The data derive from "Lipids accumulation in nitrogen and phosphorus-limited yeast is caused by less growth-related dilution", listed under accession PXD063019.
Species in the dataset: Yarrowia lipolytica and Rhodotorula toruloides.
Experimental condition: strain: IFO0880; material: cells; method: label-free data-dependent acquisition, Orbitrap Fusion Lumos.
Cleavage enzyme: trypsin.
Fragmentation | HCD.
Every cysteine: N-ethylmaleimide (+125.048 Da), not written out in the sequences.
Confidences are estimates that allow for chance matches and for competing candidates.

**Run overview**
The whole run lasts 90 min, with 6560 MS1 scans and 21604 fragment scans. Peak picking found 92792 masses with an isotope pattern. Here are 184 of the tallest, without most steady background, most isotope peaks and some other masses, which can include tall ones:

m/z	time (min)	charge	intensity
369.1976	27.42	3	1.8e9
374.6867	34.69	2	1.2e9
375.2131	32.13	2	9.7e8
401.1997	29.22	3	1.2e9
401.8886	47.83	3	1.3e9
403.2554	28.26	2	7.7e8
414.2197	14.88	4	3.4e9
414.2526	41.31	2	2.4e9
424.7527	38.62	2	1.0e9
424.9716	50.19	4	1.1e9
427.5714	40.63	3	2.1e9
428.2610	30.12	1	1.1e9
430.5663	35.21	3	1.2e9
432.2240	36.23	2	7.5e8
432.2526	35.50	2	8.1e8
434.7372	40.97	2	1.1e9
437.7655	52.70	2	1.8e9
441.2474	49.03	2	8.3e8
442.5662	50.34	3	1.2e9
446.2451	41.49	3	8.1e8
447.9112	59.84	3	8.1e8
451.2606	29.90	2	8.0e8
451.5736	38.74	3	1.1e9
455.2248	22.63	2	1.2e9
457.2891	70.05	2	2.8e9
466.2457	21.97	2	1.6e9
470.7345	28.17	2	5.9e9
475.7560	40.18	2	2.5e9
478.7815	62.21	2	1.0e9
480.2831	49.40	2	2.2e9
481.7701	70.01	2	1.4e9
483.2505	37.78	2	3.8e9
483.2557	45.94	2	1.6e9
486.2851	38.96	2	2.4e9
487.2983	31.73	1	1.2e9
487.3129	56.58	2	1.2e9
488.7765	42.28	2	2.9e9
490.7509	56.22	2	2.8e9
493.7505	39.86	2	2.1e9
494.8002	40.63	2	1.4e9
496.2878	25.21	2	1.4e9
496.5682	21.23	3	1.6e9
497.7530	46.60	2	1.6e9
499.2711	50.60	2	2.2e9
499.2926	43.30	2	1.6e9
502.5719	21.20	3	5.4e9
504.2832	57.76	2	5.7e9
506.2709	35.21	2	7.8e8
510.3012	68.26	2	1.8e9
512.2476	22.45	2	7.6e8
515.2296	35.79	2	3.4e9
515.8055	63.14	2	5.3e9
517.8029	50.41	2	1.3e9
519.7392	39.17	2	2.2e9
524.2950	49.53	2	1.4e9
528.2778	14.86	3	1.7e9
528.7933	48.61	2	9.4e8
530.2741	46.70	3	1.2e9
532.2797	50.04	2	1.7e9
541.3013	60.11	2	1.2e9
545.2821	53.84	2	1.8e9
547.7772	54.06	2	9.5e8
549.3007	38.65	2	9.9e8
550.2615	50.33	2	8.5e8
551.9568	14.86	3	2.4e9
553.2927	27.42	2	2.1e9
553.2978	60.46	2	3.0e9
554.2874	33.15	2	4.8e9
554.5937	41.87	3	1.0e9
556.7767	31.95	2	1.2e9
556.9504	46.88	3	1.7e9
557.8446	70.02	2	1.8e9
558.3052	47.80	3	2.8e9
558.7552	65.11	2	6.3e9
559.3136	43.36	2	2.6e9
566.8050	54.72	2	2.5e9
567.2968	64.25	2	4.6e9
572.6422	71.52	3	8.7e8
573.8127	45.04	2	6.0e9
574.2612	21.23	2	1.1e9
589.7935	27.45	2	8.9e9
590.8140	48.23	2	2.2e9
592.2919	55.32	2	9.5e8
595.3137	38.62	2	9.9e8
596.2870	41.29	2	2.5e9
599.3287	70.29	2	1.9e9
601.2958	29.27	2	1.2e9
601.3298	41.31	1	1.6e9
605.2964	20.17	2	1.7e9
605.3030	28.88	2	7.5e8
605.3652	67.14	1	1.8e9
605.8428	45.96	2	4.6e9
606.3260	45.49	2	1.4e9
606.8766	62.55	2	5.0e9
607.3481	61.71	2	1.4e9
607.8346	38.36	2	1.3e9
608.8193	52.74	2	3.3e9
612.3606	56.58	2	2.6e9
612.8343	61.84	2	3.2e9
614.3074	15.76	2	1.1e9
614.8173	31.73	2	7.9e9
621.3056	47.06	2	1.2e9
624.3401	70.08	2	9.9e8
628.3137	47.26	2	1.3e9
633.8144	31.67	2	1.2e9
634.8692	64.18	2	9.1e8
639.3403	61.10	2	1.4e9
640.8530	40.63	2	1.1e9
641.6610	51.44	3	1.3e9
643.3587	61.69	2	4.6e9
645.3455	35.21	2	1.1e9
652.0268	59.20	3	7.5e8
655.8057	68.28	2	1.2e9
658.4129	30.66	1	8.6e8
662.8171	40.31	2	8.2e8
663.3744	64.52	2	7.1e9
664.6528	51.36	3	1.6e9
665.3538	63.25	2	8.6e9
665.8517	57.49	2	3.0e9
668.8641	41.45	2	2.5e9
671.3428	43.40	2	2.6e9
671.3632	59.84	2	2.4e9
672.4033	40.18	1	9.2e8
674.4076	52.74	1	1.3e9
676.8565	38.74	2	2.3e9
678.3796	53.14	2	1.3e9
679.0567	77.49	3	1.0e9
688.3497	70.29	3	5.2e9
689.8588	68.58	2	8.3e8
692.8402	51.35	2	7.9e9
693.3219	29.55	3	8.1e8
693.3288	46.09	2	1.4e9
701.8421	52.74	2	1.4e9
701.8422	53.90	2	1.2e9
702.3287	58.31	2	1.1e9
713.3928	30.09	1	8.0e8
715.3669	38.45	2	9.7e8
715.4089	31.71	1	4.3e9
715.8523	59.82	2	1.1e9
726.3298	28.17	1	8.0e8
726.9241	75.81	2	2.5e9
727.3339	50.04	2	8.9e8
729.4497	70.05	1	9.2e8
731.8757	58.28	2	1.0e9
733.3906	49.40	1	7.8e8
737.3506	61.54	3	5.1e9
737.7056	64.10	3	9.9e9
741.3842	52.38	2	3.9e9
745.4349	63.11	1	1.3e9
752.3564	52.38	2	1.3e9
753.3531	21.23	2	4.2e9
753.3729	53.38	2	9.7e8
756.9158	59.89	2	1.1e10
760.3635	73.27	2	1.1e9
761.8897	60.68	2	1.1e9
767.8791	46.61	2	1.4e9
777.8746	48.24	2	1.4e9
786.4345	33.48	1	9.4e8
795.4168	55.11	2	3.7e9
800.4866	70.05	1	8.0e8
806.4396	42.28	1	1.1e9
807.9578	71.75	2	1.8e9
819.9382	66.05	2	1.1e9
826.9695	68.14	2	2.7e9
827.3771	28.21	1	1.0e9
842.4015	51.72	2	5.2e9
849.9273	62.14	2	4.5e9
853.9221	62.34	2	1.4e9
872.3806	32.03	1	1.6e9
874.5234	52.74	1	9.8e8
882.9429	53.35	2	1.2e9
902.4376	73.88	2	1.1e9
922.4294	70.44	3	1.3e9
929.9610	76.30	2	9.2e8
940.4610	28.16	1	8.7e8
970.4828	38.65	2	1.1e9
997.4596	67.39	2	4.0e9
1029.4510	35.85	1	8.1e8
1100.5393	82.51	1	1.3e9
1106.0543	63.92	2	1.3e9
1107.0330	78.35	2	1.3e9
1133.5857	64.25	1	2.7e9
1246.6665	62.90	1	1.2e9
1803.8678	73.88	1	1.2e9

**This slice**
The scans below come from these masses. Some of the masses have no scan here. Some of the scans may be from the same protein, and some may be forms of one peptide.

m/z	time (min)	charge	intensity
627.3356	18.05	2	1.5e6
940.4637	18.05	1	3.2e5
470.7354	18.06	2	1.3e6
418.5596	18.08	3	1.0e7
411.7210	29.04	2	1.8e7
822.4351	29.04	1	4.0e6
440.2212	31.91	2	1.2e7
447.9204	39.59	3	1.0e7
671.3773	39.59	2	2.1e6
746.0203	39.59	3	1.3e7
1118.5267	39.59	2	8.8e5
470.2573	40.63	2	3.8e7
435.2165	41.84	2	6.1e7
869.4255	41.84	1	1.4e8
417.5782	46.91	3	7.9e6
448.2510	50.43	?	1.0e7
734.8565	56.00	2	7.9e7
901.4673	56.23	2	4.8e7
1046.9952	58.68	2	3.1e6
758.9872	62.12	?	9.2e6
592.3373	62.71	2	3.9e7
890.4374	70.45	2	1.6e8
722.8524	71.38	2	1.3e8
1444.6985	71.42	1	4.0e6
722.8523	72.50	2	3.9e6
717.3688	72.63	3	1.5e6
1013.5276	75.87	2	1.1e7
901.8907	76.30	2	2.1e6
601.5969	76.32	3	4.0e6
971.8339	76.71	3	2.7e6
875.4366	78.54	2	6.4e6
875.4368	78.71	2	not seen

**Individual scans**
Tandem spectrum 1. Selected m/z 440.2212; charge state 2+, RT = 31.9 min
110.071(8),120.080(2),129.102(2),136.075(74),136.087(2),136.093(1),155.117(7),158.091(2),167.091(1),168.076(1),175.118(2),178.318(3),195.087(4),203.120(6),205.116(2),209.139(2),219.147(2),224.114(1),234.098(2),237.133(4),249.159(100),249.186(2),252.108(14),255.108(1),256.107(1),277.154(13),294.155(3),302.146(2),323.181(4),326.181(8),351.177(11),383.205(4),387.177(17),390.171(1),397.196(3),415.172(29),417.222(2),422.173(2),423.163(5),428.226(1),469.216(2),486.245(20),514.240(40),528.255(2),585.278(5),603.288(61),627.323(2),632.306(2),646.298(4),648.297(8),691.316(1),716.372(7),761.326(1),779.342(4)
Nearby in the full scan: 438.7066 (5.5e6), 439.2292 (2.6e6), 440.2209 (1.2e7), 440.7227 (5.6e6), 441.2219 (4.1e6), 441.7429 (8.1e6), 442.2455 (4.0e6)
Peak labels: 249.159 = a2 | 136.075 = imm Y | 603.288 = y6 | 415.172 = internal YGGH | 252.108 = internal GGH | 277.154 = b2 | 351.177 = internal GGHV | 326.181 = y3 | 110.071 = imm H | 716.372 = y7 | 195.087 = internal GH | 237.133 = internal HV | 383.205 = y4 | 294.155 = internal GHV | 302.146 = y6 2+ | 209.139 = internal HV-CO | 167.091 = internal GH-CO | 691.316 = b6
Best hit: YIYGGHVA
Confidence: 0.95
Other possibilities: nothing close

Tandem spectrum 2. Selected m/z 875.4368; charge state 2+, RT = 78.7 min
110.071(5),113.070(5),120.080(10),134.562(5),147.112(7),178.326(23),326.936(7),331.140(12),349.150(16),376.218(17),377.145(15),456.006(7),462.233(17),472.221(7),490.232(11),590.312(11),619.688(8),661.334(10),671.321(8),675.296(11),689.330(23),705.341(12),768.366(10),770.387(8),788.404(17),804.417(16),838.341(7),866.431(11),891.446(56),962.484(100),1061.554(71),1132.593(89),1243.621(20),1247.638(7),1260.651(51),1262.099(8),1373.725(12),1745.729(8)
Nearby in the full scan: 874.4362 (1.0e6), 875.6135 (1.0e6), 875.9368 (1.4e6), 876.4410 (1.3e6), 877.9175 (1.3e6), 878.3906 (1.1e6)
Peak labels: 962.484 = y9 | 1132.593 = y11 | 1061.554 = y10 | 891.446 = y8 | 1260.651 = y12 | 689.330 = b7 | 1243.621 = y12-NH3 | 376.218 = y3 | 788.404 = b8 | 462.233 = a5 | 804.417 = y7 | 349.150 = a4 | 377.145 = b4 | 705.341 = y6 | 1373.725 = y13 | 490.232 = b5 | 590.312 = y5 | 866.431 = precursor-H2O 2+ | 661.334 = a7 | 120.080 = imm F | 671.321 = b7-H2O | 770.387 = b8-H2O | 472.221 = b5-H2O | 147.112 = y1
Best hit: GDGFLQAVASVDDVTQK
Confidence: 0.99
Other possibilities: nothing close

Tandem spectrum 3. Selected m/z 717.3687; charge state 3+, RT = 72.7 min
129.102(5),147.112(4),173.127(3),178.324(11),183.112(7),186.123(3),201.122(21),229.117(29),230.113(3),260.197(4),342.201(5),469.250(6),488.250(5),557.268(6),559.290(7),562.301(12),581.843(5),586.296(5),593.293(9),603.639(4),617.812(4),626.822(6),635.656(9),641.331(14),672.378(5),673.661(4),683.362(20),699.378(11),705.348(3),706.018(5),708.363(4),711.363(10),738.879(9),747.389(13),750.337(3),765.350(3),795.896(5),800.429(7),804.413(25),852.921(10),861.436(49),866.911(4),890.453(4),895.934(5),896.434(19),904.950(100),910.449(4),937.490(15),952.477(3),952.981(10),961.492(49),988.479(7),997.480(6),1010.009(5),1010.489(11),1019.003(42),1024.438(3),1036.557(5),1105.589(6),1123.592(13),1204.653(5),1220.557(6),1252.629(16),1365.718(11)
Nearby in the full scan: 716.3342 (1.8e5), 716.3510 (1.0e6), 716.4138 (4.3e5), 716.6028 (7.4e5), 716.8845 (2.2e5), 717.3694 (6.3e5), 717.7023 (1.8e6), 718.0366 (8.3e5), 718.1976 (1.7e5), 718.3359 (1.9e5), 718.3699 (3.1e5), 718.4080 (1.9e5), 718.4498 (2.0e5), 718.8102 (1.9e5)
Peak labels: 904.950 = y15 2+ | 961.492 = y16 2+ | 861.436 = y14 2+ | 1019.003 = y17 2+ | 229.117 = b2 | 804.413 = y13 2+ | 201.122 = a2 | 683.362 = y11 2+ | 896.434 = y15-NH3 2+ | 1252.629 = y10 | 937.490 = y7 | 641.331 = y16 3+ | 1123.592 = y9 | 747.389 = y12 2+ | 562.301 = y9 2+ | 1010.489 = b9-NH3 | 1365.718 = y11 | 952.981 = y16-NH3 2+ | 852.921 = y14-NH3 2+ | 711.363 = precursor-H2O 3+ | 738.879 = y12-NH3 2+ | 559.290 = y4 | 800.429 = y6 | 626.822 = y10 2+ | 469.250 = y7 2+ | 1105.589 = y9-H2O | 672.378 = y5 | 488.250 = y3 | 1036.557 = y8 | 129.102 = y1-H2O | 1010.009 = y17-H2O 2+ | 342.201 = b3 | 795.896 = y13-NH3 2+ | 895.934 = y15-H2O 2+ | 617.812 = y10-H2O 2+ | 147.112 = y1 | 603.639 = y15 3+ | 260.197 = y2 | 952.477 = y16-H2O 2+
Best hit: LDLSNNQLESVHQLACLK
Confidence: 0.99
Other possibilities: nothing close

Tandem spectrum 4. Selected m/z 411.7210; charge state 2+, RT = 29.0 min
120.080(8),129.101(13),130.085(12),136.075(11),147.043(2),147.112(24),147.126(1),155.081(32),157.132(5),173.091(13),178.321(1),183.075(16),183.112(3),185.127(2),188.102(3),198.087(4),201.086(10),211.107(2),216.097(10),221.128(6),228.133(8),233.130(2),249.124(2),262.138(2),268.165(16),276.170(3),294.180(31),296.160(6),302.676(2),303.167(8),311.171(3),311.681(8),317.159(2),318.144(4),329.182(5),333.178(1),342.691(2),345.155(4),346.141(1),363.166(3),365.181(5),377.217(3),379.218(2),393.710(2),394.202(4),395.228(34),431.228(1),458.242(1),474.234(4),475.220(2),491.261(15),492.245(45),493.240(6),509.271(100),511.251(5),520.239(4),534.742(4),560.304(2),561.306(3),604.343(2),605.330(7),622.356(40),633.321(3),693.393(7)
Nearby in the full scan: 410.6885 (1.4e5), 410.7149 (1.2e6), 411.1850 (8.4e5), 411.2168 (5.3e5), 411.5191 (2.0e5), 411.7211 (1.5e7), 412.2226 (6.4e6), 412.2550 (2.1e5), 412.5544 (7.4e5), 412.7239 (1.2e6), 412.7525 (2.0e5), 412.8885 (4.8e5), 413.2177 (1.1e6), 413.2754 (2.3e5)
Peak labels: 509.271 = y4 | 492.245 = y4-NH3 | 622.356 = y5 | 395.228 = y3 | 294.180 = y2 | 147.112 = y1 | 183.075 = b2-H2O | 491.261 = y4-H2O | 173.091 = a2 | 129.101 = y1-H2O | 130.085 = y1-NH3 | 201.086 = b2 | 216.097 = internal NT | 228.133 = internal IN | 120.080 = imm F | 303.167 = y5-NH3 2+ | 311.681 = y5 2+ | 693.393 = y6 | 605.330 = y5-NH3 | 296.160 = b3-H2O | 221.128 = internal TF-CO | 157.132 = internal AI-CO | 511.251 = b5-H2O | 329.182 = internal INT | 345.155 = internal NTF-H2O | 198.087 = internal NT-H2O | 276.170 = y2-H2O | 363.166 = internal NTF | 377.217 = y3-H2O | 311.171 = internal INT-H2O | 188.102 = internal NT-CO | 302.676 = y5-H2O 2+ | 604.343 = y5-H2O | 249.124 = internal TF | 185.127 = internal AI
Best hit: EAINTFK
Confidence: 0.98
Other possibilities: nothing close

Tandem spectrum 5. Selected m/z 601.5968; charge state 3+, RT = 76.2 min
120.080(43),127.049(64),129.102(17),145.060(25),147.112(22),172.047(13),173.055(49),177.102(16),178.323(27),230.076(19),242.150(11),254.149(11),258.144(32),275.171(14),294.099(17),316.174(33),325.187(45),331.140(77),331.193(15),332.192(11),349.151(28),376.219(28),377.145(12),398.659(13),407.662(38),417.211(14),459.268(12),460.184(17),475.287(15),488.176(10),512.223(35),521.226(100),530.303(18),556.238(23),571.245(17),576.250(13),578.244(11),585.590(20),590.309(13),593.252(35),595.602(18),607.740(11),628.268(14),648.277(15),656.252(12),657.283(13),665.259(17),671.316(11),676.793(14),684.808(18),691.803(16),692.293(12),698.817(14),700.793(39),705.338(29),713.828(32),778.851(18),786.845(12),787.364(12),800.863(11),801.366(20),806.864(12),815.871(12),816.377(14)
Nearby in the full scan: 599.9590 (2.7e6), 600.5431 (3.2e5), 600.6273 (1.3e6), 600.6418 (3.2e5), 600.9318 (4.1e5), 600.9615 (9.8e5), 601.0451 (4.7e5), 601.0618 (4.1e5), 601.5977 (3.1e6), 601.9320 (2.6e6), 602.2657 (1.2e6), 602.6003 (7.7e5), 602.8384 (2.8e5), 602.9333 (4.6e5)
Against scan 2, this peptide measures about 52.91 Da heavier. Shared peaks include scan 2's b4, y1, y3 and y5.
Peak labels: 173.055 = b2 | 120.080 = imm F | 593.252 = y11 2+ | 713.828 = y13 2+ | 258.144 = y2-NH3 | 376.219 = y3 | 349.151 = a4 | 145.060 = a2 | 147.112 = y1 | 230.076 = b3 | 778.851 = y14-NH3 2+ | 595.602 = precursor-H2O 3+ | 129.102 = y1-H2O | 475.287 = y4 | 648.277 = y12-H2O 2+ | 275.171 = y2 | 816.377 = y15 2+ 13C | 657.283 = y12 2+ | 590.309 = y5 | 815.871 = y15 2+ | 787.364 = y14 2+ | 806.864 = y15-H2O 2+ | 377.145 = b4 | 242.150 = internal AVA | 671.316 = b7-H2O
Best hit: GDGFLQAVASVDDVTQK and an iron(III) ion in place of three protons (+52.911 Da), position not fixed by the fragments
Confidence: 0.90
Other possibilities: nothing close

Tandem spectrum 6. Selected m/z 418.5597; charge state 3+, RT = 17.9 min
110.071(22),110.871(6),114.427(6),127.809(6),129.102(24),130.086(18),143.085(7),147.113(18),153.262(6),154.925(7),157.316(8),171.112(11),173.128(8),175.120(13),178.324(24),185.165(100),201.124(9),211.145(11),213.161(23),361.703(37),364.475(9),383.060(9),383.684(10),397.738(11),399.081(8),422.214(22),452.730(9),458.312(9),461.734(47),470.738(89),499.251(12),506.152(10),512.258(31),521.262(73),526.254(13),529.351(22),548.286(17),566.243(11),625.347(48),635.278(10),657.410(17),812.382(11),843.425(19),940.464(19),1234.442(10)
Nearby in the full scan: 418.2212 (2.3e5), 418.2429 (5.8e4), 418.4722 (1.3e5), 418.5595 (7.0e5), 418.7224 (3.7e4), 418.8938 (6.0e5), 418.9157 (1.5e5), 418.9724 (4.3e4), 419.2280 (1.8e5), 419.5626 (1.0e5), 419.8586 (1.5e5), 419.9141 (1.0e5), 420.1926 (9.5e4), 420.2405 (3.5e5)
Peak labels: 185.165 = a2 | 470.738 = y8 2+ | 521.262 = y9 2+ | 461.734 = y8-H2O 2+ | 512.258 = y9-H2O 2+ | 129.102 = y1-H2O | 213.161 = b2 | 422.214 = y7 2+ | 110.071 = imm H | 843.425 = y7 | 940.464 = y8 | 147.113 = y1 | 130.086 = y1-NH3 | 548.286 = y4 | 201.124 = internal VT | 173.128 = internal VT-CO
Best hit: LVTPGTHTYHK
Confidence: 0.85
Other possibilities: nothing close

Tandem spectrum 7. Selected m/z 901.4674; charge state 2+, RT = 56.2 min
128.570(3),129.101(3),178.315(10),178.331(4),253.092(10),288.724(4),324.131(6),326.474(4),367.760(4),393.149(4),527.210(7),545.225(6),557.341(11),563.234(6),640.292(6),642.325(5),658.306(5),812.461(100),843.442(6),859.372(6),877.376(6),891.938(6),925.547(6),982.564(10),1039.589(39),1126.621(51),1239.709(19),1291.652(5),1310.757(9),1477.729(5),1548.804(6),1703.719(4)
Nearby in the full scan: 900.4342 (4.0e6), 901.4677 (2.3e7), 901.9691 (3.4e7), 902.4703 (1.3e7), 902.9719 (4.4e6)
Peak labels: 812.461 = y8 | 1126.621 = y12 | 1039.589 = y11 | 1239.709 = y13 | 557.341 = y5 | 982.564 = y10 | 1310.757 = y14 | 859.372 = b10-H2O | 545.225 = b6-H2O | 925.547 = y9 | 563.234 = b6 | 658.306 = b7-H2O
Best hit: STSSEALSGGIPASPALTR
Confidence: 0.90
Other possibilities: nothing close

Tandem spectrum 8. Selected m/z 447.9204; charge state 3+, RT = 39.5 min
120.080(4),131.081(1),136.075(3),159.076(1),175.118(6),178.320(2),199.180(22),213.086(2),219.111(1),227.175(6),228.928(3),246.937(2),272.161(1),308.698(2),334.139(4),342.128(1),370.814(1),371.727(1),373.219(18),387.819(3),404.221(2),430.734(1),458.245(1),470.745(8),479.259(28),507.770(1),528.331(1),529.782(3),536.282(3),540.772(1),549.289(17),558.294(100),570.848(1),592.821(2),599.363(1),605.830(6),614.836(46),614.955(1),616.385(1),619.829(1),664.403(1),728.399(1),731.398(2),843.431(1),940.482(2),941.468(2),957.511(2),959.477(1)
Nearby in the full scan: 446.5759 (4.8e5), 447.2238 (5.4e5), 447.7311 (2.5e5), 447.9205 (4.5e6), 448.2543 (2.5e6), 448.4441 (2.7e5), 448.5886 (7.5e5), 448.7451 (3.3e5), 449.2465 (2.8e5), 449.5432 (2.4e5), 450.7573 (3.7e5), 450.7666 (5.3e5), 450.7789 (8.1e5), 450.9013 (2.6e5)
Peak labels: 558.294 = y10 2+ | 614.836 = y11 2+ | 479.259 = y8 2+ | 199.180 = a2 | 373.219 = y6 2+ | 549.289 = y10-H2O 2+ | 470.745 = y8-NH3 2+ | 227.175 = b2 | 175.118 = y1 | 605.830 = y11-H2O 2+ | 529.782 = y9 2+ | 940.482 = y8-NH3 | 308.698 = y5 2+ | 213.086 = internal PD | 957.511 = y8 | 616.385 = y5 | 599.363 = y5-NH3 | 131.081 = internal GT-CO | 843.431 = y7-NH3 | 272.161 = internal LGT | 159.076 = internal GT | 342.128 = internal PDE | 430.734 = y7 2+ | 728.399 = y6-NH3
Best hit: ILGTPDEATLRR
Confidence: 0.99
Other possibilities: nothing close

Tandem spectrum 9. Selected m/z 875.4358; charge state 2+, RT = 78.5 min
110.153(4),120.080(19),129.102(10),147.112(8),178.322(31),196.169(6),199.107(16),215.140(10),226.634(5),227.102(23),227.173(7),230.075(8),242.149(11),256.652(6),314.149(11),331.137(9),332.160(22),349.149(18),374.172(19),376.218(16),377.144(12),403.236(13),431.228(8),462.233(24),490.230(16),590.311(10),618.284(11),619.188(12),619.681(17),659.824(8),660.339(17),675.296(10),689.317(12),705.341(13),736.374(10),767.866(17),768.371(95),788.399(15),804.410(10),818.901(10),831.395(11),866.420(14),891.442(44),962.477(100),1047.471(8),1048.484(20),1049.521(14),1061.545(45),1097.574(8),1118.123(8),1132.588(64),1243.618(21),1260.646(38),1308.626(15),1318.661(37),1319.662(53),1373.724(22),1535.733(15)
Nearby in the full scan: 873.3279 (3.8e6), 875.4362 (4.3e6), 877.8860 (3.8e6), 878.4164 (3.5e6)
The same precursor as scan 2 and at about the same time. Shared peaks include that scan's y6, y7, y8, y9, y10, y11, y12 and y13.
Peak labels: 962.477 = y9 | 1132.588 = y11 | 1061.545 = y10 | 891.442 = y8 | 1260.646 = y12 | 462.233 = a5 | 1373.724 = y13 | 1243.618 = y12-NH3 | 120.080 = imm F | 349.149 = a4 | 490.230 = b5 | 376.218 = y3 | 788.399 = b8 | 866.420 = precursor-H2O 2+ | 705.341 = y6 | 689.317 = b7 | 377.144 = b4 | 242.149 = internal LQ | 618.284 = b6 | 590.311 = y5 | 129.102 = y1-H2O | 804.410 = y7 | 147.112 = y1 | 230.075 = b3
Best hit: GDGFLQAVASVDDVTQK
Confidence: 0.99
Other possibilities: nothing close

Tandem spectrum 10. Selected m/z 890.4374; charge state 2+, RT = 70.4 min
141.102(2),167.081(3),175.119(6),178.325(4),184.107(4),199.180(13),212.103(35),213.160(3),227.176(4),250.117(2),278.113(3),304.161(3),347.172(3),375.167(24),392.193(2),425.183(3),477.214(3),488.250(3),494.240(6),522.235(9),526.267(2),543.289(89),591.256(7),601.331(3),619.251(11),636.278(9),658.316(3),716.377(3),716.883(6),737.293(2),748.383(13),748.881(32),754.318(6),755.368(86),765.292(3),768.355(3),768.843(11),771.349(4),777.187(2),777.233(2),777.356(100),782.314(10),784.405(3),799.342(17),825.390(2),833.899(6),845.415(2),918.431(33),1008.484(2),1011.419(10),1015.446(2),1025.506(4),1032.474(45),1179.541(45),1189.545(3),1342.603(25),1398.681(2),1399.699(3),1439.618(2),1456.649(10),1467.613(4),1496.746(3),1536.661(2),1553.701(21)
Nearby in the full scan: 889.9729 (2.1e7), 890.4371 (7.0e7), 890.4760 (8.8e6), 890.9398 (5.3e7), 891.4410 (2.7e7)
Peak labels: 777.356 = y13 2+ | 543.289 = y5 | 755.368 = y7 | 1179.541 = y10 | 1032.474 = y9 | 212.103 = internal PN | 918.431 = y8 | 1342.603 = y11 | 375.167 = internal PNY | 1553.701 = y13 | 799.342 = internal PNYFNY | 199.180 = a2 | 768.843 = y13-NH3 2+ | 1456.649 = y12 | 636.278 = internal PNYFN | 522.235 = internal PNYF | 175.119 = y1 | 833.899 = y14 2+ | 227.176 = b2 | 184.107 = internal PN-CO | 1025.506 = b8 | 425.183 = internal NYF | 658.316 = y6 | 278.113 = internal NY | 304.161 = y2 | 768.355 = y13-H2O 2+ | 488.250 = internal LPNY | 601.331 = b5 | 250.117 = internal NY-CO | 1008.484 = b8-NH3 | 825.390 = y14-NH3 2+ | 1439.618 = y12-NH3 | 526.267 = y5-NH3 | 845.415 = b7-NH3 | 1015.446 = y9-NH3
Best hit: LLPNYFNYPDPAAER
Confidence: 0.99
Other possibilities: nothing close

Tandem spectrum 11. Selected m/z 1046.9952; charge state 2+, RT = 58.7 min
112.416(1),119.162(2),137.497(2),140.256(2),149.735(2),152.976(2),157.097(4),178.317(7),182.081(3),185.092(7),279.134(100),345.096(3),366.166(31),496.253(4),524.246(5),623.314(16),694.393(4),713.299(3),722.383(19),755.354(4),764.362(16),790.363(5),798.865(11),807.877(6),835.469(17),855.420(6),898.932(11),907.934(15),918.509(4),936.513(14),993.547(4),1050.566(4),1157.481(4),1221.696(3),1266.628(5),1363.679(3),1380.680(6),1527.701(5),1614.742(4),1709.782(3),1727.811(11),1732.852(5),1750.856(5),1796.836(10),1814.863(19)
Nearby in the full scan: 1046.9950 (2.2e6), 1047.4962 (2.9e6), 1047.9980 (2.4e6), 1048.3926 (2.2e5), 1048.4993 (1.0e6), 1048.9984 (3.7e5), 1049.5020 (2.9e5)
Peak labels: 279.134 = y2 | 366.166 = y3 | 722.383 = b7 | 1814.863 = b18 | 835.469 = b8 | 764.362 = b15 2+ | 623.314 = b6 | 907.934 = b18 2+ | 936.513 = b9 | 1727.811 = b17 | 898.932 = b18-H2O 2+ | 798.865 = b16-H2O 2+ | 1796.836 = b18-H2O | 185.092 = internal SP | 1380.680 = b14 | 855.420 = b17-H2O 2+ | 807.877 = b16 2+ | 1266.628 = b13 | 1750.856 = b18-CH4SO | 1527.701 = b15 | 524.246 = b5 | 157.097 = internal SP-CO | 694.393 = a7 | 918.509 = b9-H2O | 755.354 = b15-H2O 2+ | 1157.481 = y11 | 496.253 = a5 | 1050.566 = b11 | 1614.742 = b16 | 993.547 = b10 | 182.081 = y1
Best hit: LGESHVVLTGGTDNM(+15.99)SLSPY
Confidence: 0.99
Other possibilities: nothing close

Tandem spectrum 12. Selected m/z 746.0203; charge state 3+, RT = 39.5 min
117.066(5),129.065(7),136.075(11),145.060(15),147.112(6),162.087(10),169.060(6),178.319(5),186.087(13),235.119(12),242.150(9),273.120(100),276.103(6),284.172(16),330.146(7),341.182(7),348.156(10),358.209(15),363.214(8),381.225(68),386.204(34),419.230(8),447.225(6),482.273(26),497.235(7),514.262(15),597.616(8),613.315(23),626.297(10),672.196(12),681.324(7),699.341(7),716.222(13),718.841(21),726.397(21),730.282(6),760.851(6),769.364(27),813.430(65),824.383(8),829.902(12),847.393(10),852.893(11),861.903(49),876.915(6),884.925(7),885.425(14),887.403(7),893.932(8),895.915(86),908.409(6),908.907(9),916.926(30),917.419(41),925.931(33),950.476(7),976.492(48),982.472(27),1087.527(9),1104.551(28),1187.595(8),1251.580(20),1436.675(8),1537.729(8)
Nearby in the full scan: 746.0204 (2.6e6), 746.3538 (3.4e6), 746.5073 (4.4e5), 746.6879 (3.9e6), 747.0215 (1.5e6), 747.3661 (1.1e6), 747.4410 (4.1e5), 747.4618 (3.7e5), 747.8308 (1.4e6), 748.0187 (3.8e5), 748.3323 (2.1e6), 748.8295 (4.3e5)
Peak labels: 273.120 = b3 | 381.225 = y3 | 813.430 = y7 | 861.903 = y15 2+ | 976.492 = y8 | 917.419 = y16-NH3 2+ | 386.204 = b4 | 925.931 = y16 2+ | 916.926 = y16-H2O 2+ | 1104.551 = y9 | 769.364 = y13 2+ | 982.472 = y17 2+ | 482.273 = y4 | 613.315 = y5 | 718.841 = y12 2+ | 726.397 = y6 | 1251.580 = y10 | 284.172 = y2 | 145.060 = b2 | 358.209 = a4 | 514.262 = b5 | 186.087 = internal GQ | 829.902 = y15-CH4SO 2+ | 235.119 = internal PH | 136.075 = imm Y | 852.893 = y15-H2O 2+ | 626.297 = y10 2+ | 1087.527 = y9-NH3 | 242.150 = internal QI | 893.932 = y16-CH4SO 2+ | 1187.595 = y10-CH4SO | 1436.675 = y12 | 824.383 = y14-H2O 2+ | 363.214 = y3-H2O | 330.146 = internal MTP | 699.341 = b7 | 497.235 = b5-NH3 | 950.476 = y17-CH4SO 2+ | 276.103 = internal QM(+15.99) | 760.851 = y13-NH3 2+ | 147.112 = y1 | 117.066 = a2
Best hit: SGQIQGQTGQM(+15.99)QYSLMTPHK
Confidence: 0.99
Other possibilities: nothing close

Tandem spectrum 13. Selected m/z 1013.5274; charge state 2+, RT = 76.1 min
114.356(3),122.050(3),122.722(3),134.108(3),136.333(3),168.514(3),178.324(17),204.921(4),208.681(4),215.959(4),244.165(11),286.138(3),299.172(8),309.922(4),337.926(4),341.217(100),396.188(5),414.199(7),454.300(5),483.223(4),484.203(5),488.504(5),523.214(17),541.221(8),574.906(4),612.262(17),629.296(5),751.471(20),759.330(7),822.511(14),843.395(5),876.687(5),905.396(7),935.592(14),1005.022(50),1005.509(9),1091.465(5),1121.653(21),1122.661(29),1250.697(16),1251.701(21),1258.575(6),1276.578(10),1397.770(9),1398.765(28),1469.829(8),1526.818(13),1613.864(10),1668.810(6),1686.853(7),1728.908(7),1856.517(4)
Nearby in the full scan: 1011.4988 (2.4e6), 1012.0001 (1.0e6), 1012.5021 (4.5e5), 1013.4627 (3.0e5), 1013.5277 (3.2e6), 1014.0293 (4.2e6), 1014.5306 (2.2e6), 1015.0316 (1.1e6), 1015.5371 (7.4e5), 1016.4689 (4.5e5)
Peak labels: 341.217 = y3 | 1005.022 = precursor-NH3 2+ | 1122.661 = y11 13C | 1251.701 = y12 13C | 1121.653 = y11 | 751.471 = y7 | 612.262 = b7-NH3 | 1250.697 = y12 | 822.511 = y8 | 935.592 = y9 | 244.165 = y2 | 1397.770 = y13 | 299.172 = b3 | 541.221 = b6-NH3 | 414.199 = b4 | 905.396 = b9 | 759.330 = b8-NH3 | 1668.810 = b17-NH3 | 1258.575 = b13-NH3 | 396.188 = b4-H2O | 484.203 = b5-NH3 | 1091.465 = b11 | 629.296 = b7 | 454.300 = y4 | 483.223 = b5-H2O | 286.138 = internal GLD
Best hit: QGLDSGAFEGEIAPVTLPPK
Confidence: 0.99
Other possibilities: nothing close

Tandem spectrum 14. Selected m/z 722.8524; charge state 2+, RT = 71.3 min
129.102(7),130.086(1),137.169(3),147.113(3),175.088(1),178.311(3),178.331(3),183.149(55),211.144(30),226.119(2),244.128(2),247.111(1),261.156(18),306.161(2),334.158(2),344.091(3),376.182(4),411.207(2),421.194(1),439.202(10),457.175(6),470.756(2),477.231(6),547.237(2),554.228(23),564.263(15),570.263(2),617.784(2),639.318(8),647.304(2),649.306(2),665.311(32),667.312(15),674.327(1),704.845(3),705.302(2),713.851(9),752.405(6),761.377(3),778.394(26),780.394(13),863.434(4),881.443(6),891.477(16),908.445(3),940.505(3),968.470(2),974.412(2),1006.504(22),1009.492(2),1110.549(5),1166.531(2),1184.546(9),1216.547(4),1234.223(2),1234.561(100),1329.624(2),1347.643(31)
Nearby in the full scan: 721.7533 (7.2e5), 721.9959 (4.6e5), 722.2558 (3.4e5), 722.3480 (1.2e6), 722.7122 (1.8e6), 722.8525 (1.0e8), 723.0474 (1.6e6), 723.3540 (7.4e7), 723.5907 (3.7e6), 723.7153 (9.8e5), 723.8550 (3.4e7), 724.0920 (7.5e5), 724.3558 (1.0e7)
Peak labels: 1234.561 = y10 | 183.149 = a2 | 665.311 = y6 | 1347.643 = y11 | 211.144 = b2 | 778.394 = y7 | 554.228 = b4 | 1006.504 = y9 | 261.156 = y2 | 891.477 = y8 | 667.312 = b5 | 564.263 = y5 | 780.394 = b6 | 439.202 = b3 | 1184.546 = b10 | 713.851 = precursor-H2O 2+ | 639.318 = a5 | 129.102 = y1-H2O | 477.231 = y4 | 881.443 = b7 | 457.175 = internal LCD | 752.405 = a6 | 1216.547 = y10-H2O | 863.434 = b7-H2O | 376.182 = y3 | 147.113 = y1 | 344.091 = internal CD | 547.237 = y5-NH3 | 1329.624 = y11-H2O | 647.304 = y6-H2O | 244.128 = y2-NH3 | 617.784 = y10 2+ | 570.263 = internal LCDL | 968.470 = b8 | 411.207 = a3 | 649.306 = b5-H2O | 1166.531 = b10-H2O | 421.194 = b3-H2O | 130.086 = y1-NH3 | 674.327 = y11 2+
Best hit: PLCDLLTSTDNK
Confidence: 0.99
Other possibilities: nothing close

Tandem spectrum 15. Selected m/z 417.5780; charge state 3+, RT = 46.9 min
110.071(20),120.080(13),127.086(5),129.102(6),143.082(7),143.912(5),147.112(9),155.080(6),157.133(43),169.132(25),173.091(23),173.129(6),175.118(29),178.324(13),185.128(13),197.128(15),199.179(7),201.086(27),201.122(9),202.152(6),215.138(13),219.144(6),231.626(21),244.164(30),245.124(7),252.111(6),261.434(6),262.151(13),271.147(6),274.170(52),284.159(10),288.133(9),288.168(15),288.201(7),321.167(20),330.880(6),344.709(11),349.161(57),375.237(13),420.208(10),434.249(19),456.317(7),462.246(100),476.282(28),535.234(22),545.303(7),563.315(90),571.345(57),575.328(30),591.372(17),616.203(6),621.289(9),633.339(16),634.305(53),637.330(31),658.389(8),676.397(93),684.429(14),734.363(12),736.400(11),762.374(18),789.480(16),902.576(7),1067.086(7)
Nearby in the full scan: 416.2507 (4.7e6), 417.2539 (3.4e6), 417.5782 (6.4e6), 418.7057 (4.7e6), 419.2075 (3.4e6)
Peak labels: 462.246 = b5 | 676.397 = y6 | 563.315 = y5 | 349.161 = b4 | 575.328 = b6 | 175.118 = y1 | 476.282 = y4 | 231.626 = b5 2+ | 321.167 = a4 | 110.071 = imm H | 434.249 = a5 | 789.480 = y7 | 288.168 = b6 2+ | 197.128 = internal TI-H2O | 262.151 = y2 | 375.237 = y3 | 215.138 = internal TI | 344.709 = b7 2+ | 201.122 = internal LS | 658.389 = y6-H2O | 245.124 = y2-NH3 | 902.576 = y8 | 545.303 = y5-H2O | 252.111 = internal GGH | 155.080 = b2 | 173.129 = internal LS-CO | 127.086 = a2
Best hit: PGGHLILSTISR
Confidence: 0.99
Other possibilities: nothing close

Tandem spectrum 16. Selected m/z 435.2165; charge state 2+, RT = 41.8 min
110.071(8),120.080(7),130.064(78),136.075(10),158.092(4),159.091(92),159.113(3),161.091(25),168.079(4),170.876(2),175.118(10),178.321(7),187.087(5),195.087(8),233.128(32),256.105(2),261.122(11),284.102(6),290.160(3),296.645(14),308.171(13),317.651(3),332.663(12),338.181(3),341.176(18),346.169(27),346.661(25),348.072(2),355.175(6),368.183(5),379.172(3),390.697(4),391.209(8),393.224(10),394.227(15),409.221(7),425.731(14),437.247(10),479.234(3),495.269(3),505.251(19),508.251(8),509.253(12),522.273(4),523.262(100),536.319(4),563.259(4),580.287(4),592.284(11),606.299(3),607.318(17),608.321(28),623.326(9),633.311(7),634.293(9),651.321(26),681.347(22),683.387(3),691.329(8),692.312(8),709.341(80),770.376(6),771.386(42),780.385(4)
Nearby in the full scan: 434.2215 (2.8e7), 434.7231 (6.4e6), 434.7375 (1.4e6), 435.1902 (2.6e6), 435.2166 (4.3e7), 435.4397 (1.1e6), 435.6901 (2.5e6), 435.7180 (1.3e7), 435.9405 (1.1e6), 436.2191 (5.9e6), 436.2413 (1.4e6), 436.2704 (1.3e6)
Peak labels: 523.262 = b5 | 159.091 = imm W | 709.341 = b6 | 346.169 = b6-H2O 2+ | 346.661 = b6-NH3 2+ | 161.091 = y2 | 681.347 = a6 | 505.251 = b5-H2O | 308.171 = b3 | 691.329 = b6-H2O | 391.209 = b4-H2O | 195.087 = b2 | 110.071 = imm H | 692.312 = b6-NH3 | 409.221 = b4 | 355.175 = b6 2+ | 780.385 = b7 | 390.697 = b7 2+ | 290.160 = b3-H2O | 495.269 = a5
Best hit: HGLTNWAA
Confidence: 0.98
Other possibilities: nothing close

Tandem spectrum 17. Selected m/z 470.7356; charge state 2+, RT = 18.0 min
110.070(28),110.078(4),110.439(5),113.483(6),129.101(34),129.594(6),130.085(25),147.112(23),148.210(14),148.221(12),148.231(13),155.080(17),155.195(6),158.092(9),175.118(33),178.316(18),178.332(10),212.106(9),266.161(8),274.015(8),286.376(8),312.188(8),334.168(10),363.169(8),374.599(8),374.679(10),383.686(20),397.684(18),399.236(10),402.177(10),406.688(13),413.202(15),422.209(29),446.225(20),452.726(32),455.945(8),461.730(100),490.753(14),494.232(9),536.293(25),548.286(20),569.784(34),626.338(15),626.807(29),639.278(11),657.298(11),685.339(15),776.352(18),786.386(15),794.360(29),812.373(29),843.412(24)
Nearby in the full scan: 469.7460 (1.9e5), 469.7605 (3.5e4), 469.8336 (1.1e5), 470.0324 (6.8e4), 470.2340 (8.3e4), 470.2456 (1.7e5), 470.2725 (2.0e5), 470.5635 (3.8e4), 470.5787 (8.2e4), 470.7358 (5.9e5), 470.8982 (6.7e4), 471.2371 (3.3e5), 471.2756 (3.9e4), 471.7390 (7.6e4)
Against scan 6, this peptide measures about 313.20 Da lighter. The two peak together, so the shorter may have broken off the longer in the ion source. Shared peaks include scan 6's y1, y4, y7 and y7 2+.
Peak labels: 461.730 = precursor-H2O 2+ | 129.101 = y1-H2O | 794.360 = b7 | 422.209 = y7 2+ | 110.070 = imm H | 130.085 = y1-NH3 | 843.412 = y7 | 147.112 = y1 | 548.286 = y4 | 397.684 = b7 2+ | 776.352 = b7-H2O | 155.080 = b2 | 685.339 = y5 | 413.202 = y7-H2O 2+ | 786.386 = y6 | 657.298 = b6 | 639.278 = b6-H2O | 334.168 = y5-H2O 2+ | 402.177 = internal HTY | 494.232 = b5 | 266.161 = y2-H2O
Best hit: PGTHTYHK
Confidence: 0.99
Other possibilities: nothing close

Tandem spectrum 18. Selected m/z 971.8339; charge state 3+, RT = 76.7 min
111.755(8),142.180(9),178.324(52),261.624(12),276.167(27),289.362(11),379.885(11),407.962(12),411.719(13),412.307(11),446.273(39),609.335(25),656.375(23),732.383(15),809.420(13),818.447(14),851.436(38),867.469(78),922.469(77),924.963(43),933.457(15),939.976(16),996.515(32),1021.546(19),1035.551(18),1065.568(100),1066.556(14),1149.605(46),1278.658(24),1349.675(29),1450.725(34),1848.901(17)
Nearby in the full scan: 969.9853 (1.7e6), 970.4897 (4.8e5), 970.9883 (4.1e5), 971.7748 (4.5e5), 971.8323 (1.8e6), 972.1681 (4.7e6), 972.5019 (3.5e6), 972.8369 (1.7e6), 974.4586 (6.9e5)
Peak labels: 1065.568 = b10 | 867.469 = b8 | 922.469 = y8 | 1149.605 = y10 | 924.963 = y17 2+ | 446.273 = y4 | 851.436 = y7 | 1450.725 = y13 | 996.515 = b19 2+ | 1349.675 = y12 | 276.167 = y2 | 609.335 = y5 | 1278.658 = y11 | 656.375 = b6 | 1035.551 = y9 | 1848.901 = y17 | 939.976 = b18 2+ | 732.383 = b14 2+ | 809.420 = b16-H2O 2+
Best hit: ALTDRVPNPTPMGITAENLANQYGITR
Confidence: 0.99
Other possibilities: nothing close

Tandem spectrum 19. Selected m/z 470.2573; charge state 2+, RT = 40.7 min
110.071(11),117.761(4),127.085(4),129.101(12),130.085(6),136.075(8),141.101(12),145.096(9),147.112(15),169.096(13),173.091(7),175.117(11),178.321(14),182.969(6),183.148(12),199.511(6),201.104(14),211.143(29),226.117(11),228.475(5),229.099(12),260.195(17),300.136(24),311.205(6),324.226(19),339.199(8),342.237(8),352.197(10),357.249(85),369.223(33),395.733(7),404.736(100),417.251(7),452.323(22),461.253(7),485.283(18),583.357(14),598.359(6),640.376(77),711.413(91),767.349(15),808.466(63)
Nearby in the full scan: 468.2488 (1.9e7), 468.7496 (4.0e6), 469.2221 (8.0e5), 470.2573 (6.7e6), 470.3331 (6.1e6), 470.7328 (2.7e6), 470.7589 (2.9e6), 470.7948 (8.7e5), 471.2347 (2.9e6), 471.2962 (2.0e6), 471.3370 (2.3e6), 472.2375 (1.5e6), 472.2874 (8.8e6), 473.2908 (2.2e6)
Peak labels: 404.736 = y8 2+ | 711.413 = y7 | 640.376 = y6 | 808.466 = y8 | 369.223 = y3 | 300.136 = b3 | 583.357 = y5 | 201.104 = a2 | 169.096 = internal PA | 229.099 = b2 | 141.101 = internal PA-CO | 226.117 = internal PAG | 175.117 = y1 | 352.197 = y3-NH3 | 339.199 = internal PAGL | 395.733 = y8-H2O 2+ | 461.253 = precursor-H2O 2+
Best hit: MPAGLTPPR
Confidence: 0.99
Other possibilities: nothing close

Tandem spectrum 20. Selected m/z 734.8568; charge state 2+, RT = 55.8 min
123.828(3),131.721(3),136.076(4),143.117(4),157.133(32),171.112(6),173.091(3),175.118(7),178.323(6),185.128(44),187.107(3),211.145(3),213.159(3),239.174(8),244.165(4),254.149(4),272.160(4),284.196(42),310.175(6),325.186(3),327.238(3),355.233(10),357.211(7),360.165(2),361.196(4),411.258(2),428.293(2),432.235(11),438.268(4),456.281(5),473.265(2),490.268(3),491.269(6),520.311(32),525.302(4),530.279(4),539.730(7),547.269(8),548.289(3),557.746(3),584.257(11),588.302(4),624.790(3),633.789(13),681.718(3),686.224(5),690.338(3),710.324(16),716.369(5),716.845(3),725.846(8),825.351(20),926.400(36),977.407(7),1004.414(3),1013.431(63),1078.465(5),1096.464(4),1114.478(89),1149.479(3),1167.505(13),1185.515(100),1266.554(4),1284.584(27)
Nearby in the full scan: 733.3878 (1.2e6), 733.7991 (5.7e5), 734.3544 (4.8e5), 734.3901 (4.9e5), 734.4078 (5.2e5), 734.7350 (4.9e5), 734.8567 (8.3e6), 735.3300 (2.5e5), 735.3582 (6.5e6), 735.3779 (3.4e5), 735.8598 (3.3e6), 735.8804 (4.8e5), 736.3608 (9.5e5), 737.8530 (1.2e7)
Peak labels: 1185.515 = y10 | 1114.478 = y9 | 1013.431 = y8 | 185.128 = b2 | 284.196 = b3 | 926.400 = y7 | 157.133 = a2 | 1284.584 = y11 | 825.351 = y6 | 710.324 = y5 | 1167.505 = y10-H2O | 633.789 = y11-H2O 2+ | 584.257 = y10-H2O 2+ | 432.235 = y3 | 355.233 = b4 | 725.846 = precursor-H2O 2+ | 175.118 = y1 | 171.112 = internal VA | 456.281 = b5 | 361.196 = y2 | 525.302 = b6-H2O | 1096.464 = y9-H2O | 136.076 = imm Y | 143.117 = internal VA-CO | 272.160 = internal VAT | 438.268 = b5-H2O | 254.149 = internal VAT-H2O | 557.746 = y9 2+ | 327.238 = a4 | 690.338 = y12-H2O 2+ | 173.091 = internal AT | 213.159 = internal LV
Best hit: ALVATSTDYDAWR
Confidence: 0.99
Other possibilities: nothing close

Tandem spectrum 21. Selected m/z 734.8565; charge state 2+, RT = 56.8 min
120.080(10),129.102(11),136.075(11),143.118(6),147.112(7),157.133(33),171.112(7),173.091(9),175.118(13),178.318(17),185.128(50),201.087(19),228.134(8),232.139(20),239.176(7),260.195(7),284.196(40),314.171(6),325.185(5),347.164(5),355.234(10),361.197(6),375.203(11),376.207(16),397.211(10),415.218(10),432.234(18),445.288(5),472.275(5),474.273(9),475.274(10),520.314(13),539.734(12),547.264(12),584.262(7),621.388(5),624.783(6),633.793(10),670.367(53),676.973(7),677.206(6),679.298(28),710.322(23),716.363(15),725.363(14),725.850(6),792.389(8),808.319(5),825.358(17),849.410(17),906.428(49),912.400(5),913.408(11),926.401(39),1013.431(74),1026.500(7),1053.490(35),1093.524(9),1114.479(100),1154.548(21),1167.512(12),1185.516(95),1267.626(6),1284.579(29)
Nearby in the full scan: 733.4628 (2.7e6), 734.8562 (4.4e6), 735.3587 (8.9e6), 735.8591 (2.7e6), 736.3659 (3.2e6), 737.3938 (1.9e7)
Same precursor as scan 20. Recurring here: scan 20's y3, y5, y6, y7, y8, y9, y10 and y11.
Peak labels: 1114.479 = y9 | 1185.516 = y10 | 1013.431 = y8 | 185.128 = b2 | 284.196 = b3 | 926.401 = y7 | 157.133 = a2 | 1284.579 = y11 | 710.322 = y5 | 432.234 = y3 | 825.358 = y6 | 175.118 = y1 | 547.264 = y4 | 1167.512 = y10-H2O | 136.075 = imm Y | 355.234 = b4 | 633.793 = y11-H2O 2+ | 173.091 = internal AT | 171.112 = internal VA | 584.262 = y10-H2O 2+ | 361.197 = y2 | 143.118 = internal VA-CO | 725.850 = precursor-H2O 2+ | 808.319 = y6-NH3
Best hit: ALVATSTDYDAWR
Confidence: 0.99
Other possibilities: nothing close

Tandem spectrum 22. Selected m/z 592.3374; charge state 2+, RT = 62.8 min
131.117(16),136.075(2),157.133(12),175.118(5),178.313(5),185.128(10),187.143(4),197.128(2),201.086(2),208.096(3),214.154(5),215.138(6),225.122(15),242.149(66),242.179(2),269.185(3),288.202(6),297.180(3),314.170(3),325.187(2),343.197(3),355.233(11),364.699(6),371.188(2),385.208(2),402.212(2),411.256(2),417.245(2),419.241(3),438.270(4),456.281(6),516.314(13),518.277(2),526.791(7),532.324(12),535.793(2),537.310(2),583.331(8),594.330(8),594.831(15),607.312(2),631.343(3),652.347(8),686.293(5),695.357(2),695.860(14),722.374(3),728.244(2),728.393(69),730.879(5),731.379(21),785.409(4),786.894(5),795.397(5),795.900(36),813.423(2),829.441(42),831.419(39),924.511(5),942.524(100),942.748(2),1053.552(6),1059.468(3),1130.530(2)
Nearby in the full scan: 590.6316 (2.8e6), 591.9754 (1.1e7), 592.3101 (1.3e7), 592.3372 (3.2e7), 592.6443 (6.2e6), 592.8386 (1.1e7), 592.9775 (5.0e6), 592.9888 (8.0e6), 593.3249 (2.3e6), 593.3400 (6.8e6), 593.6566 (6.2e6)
Peak labels: 942.524 = y8 | 728.393 = y6 | 242.149 = b2 | 829.441 = y7 | 225.122 = b2-NH3 | 516.314 = y4 | 355.233 = b3 | 583.331 = precursor-H2O 2+ | 526.791 = y9-H2O 2+ | 364.699 = y6 2+ | 456.281 = b4 | 288.202 = y2 | 1053.552 = y9-NH3 | 215.138 = internal LT | 175.118 = y1 | 214.154 = a2 | 924.511 = y8-H2O | 187.143 = internal LT-CO | 438.270 = b4-H2O | 343.197 = internal QLT | 631.343 = y5 | 325.187 = internal QLT-H2O | 535.793 = y9 2+ | 417.245 = y3 | 197.128 = internal LT-H2O
Best hit: LQLTPDVEIR
Confidence: 0.99
Other possibilities: nothing close

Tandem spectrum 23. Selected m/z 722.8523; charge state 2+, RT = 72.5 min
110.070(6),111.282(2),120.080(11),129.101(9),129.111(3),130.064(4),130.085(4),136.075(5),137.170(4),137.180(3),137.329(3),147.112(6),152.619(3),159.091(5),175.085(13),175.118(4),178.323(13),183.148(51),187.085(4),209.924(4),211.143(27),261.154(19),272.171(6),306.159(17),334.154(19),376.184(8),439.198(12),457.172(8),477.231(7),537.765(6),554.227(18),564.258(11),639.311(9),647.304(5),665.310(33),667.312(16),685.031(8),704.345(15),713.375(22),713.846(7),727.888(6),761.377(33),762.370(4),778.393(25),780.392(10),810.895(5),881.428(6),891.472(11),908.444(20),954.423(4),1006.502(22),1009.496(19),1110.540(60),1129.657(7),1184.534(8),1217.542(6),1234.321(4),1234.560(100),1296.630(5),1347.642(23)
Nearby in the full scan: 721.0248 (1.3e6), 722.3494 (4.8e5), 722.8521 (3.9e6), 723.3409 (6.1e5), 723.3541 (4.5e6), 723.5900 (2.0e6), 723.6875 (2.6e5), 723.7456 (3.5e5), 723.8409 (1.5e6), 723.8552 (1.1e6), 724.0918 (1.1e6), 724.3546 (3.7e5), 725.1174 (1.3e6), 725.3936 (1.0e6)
The same precursor as scan 14. The peaks in common include scan 14's y4, y5, y6, y7, y8, y9, y10 and y11.
Peak labels: 1234.560 = y10 | 183.148 = a2 | 761.377 = y7-NH3 | 665.310 = y6 | 211.143 = b2 | 778.393 = y7 | 1347.642 = y11 | 1006.502 = y9 | 261.154 = y2 | 554.227 = b4 | 667.312 = b5 | 439.198 = b3 | 564.258 = y5 | 891.472 = y8 | 780.392 = b6 | 639.311 = a5 | 129.101 = y1-H2O | 1184.534 = b10 | 376.184 = y3 | 457.172 = internal LCD | 713.846 = precursor-H2O 2+ | 477.231 = y4 | 147.112 = y1 | 881.428 = b7 | 1217.542 = y10-NH3 | 647.304 = y6-H2O | 130.085 = y1-NH3
Best hit: PLCDLLTSTDNK
Confidence: 0.99
Other possibilities: nothing close

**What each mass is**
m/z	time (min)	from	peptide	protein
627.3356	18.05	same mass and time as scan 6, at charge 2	LVTPGTHTYHK	COQ3
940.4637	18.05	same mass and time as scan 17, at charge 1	PGTHTYHK	COQ3
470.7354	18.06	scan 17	PGTHTYHK	COQ3
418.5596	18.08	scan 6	LVTPGTHTYHK	COQ3
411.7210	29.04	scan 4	EAINTFK	S-methyl-5'-thioadenosine phosphorylase (A0A061BQ41)
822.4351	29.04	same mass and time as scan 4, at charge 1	EAINTFK	S-methyl-5'-thioadenosine phosphorylase (A0A061BQ41)
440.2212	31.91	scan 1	YIYGGHVA	Large ribosomal subunit protein uL18 C-terminal eukaryotes domain-containing protein (A0A2T0AC36)
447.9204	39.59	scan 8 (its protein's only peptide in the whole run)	ILGTPDEATLRR	cyclin-dependent kinase (A0A0K3CJ54) (rests on one peptide)
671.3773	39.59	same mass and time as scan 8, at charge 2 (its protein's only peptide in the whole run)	ILGTPDEATLRR	cyclin-dependent kinase (A0A0K3CJ54) (rests on one peptide)
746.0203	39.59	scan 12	SGQIQGQTGQM(+15.99)QYSLMTPHK	S-methyl-5'-thioadenosine phosphorylase (A0A061BQ41)
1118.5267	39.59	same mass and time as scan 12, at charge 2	SGQIQGQTGQM(+15.99)QYSLMTPHK	S-methyl-5'-thioadenosine phosphorylase (A0A061BQ41)
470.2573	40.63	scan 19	MPAGLTPPR	Conserved oligomeric Golgi complex subunit 7 (A0A0K3CNY2)
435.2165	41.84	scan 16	HGLTNWAA	Large ribosomal subunit protein uL18 C-terminal eukaryotes domain-containing protein (A0A2T0AC36)
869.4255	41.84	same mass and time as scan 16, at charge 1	HGLTNWAA	Large ribosomal subunit protein uL18 C-terminal eukaryotes domain-containing protein (A0A2T0AC36)
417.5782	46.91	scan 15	PGGHLILSTISR	COQ3
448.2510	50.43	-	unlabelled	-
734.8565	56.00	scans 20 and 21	ALVATSTDYDAWR	S-methyl-5'-thioadenosine phosphorylase (A0A061BQ41)
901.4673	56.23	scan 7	STSSEALSGGIPASPALTR	Conserved oligomeric Golgi complex subunit 7 (A0A0K3CNY2)
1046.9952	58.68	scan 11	LGESHVVLTGGTDNM(+15.99)SLSPY	Thiolase, N-terminal domain-domain containing protein (A0A2T0AIH1)
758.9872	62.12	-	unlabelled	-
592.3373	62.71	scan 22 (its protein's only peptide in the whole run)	LQLTPDVEIR	a variant or close relative of RHTO0S20e02102g1_1 (A0A061BFQ1) (rests on one peptide)
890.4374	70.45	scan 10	LLPNYFNYPDPAAER	S-methyl-5'-thioadenosine phosphorylase (A0A061BQ41)
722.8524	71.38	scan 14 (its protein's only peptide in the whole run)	PLCDLLTSTDNK	Importin subunit alpha (A0A0K3CCF3) (rests on one peptide)
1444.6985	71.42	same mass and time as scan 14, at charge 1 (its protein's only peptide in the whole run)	PLCDLLTSTDNK	Importin subunit alpha (A0A0K3CCF3) (rests on one peptide)
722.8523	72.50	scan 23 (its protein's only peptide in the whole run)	PLCDLLTSTDNK	Importin subunit alpha (A0A0K3CCF3) (rests on one peptide)
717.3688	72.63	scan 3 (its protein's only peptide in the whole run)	LDLSNNQLESVHQLACLK	BY PROTMAP: gi|342320239|gb|EGU12181.1| putative Leucine repeat containing protein [Rhodotorula glutinis ATCC 204091] (A0A0K3CLQ7) (rests on one peptide)
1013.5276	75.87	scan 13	QGLDSGAFEGEIAPVTLPPK	Thiolase, N-terminal domain-domain containing protein (A0A2T0AIH1)
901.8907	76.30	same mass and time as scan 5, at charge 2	GDGFLQAVASVDDVTQK plus an iron(III) ion in place of three protons (+52.911 Da), site not determined	phenylalanine--tRNA ligase (A0A0K3CE56)
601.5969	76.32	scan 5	GDGFLQAVASVDDVTQK plus an iron(III) ion in place of three protons (+52.911 Da), site not determined	phenylalanine--tRNA ligase (A0A0K3CE56)
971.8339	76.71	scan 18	ALTDRVPNPTPMGITAENLANQYGITR	Thiolase, N-terminal domain-domain containing protein (A0A2T0AIH1)
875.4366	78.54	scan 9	GDGFLQAVASVDDVTQK	phenylalanine--tRNA ligase (A0A0K3CE56)
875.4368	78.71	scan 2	GDGFLQAVASVDDVTQK	phenylalanine--tRNA ligase (A0A0K3CE56)

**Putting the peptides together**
- Scans 1 and 16: 2 peptides of Large ribosomal subunit protein uL18 C-terminal eukaryotes domain-containing protein (AAT19DRAFT_13610, A0A2T0AC36). These scans cover residues 110-117 and 218-225 of its 317 residues.
- Scans 4, 10, 12, 20 and 21: 4 peptides of S-methyl-5'-thioadenosine phosphorylase (RHTO0S_23e02234g, A0A061BQ41). These scans cover residues 163-169, 230-242, 281-300 and 313-327 of its 354 residues.
- Scans 6, 15 and 17: 3 peptides of Ubiquinone biosynthesis O-methyltransferase, mitochondrial (COQ3, A0A511KAL9). These scans cover residues 477-488 and 506-516 of its 1007 residues.
- Scans 7 and 19: 2 peptides of Conserved oligomeric Golgi complex subunit 7 (FGENESH: predicted gene_13.88, A0A0K3CNY2). These scans cover residues 1-9 and 866-884 of its 1013 residues.
- Scans 11, 13 and 18: 3 peptides of Thiolase, N-terminal domain-domain containing protein (AAT19DRAFT_8885, A0A2T0AIH1). These scans cover residues 104-123, 148-174 and 190-209 of its 397 residues.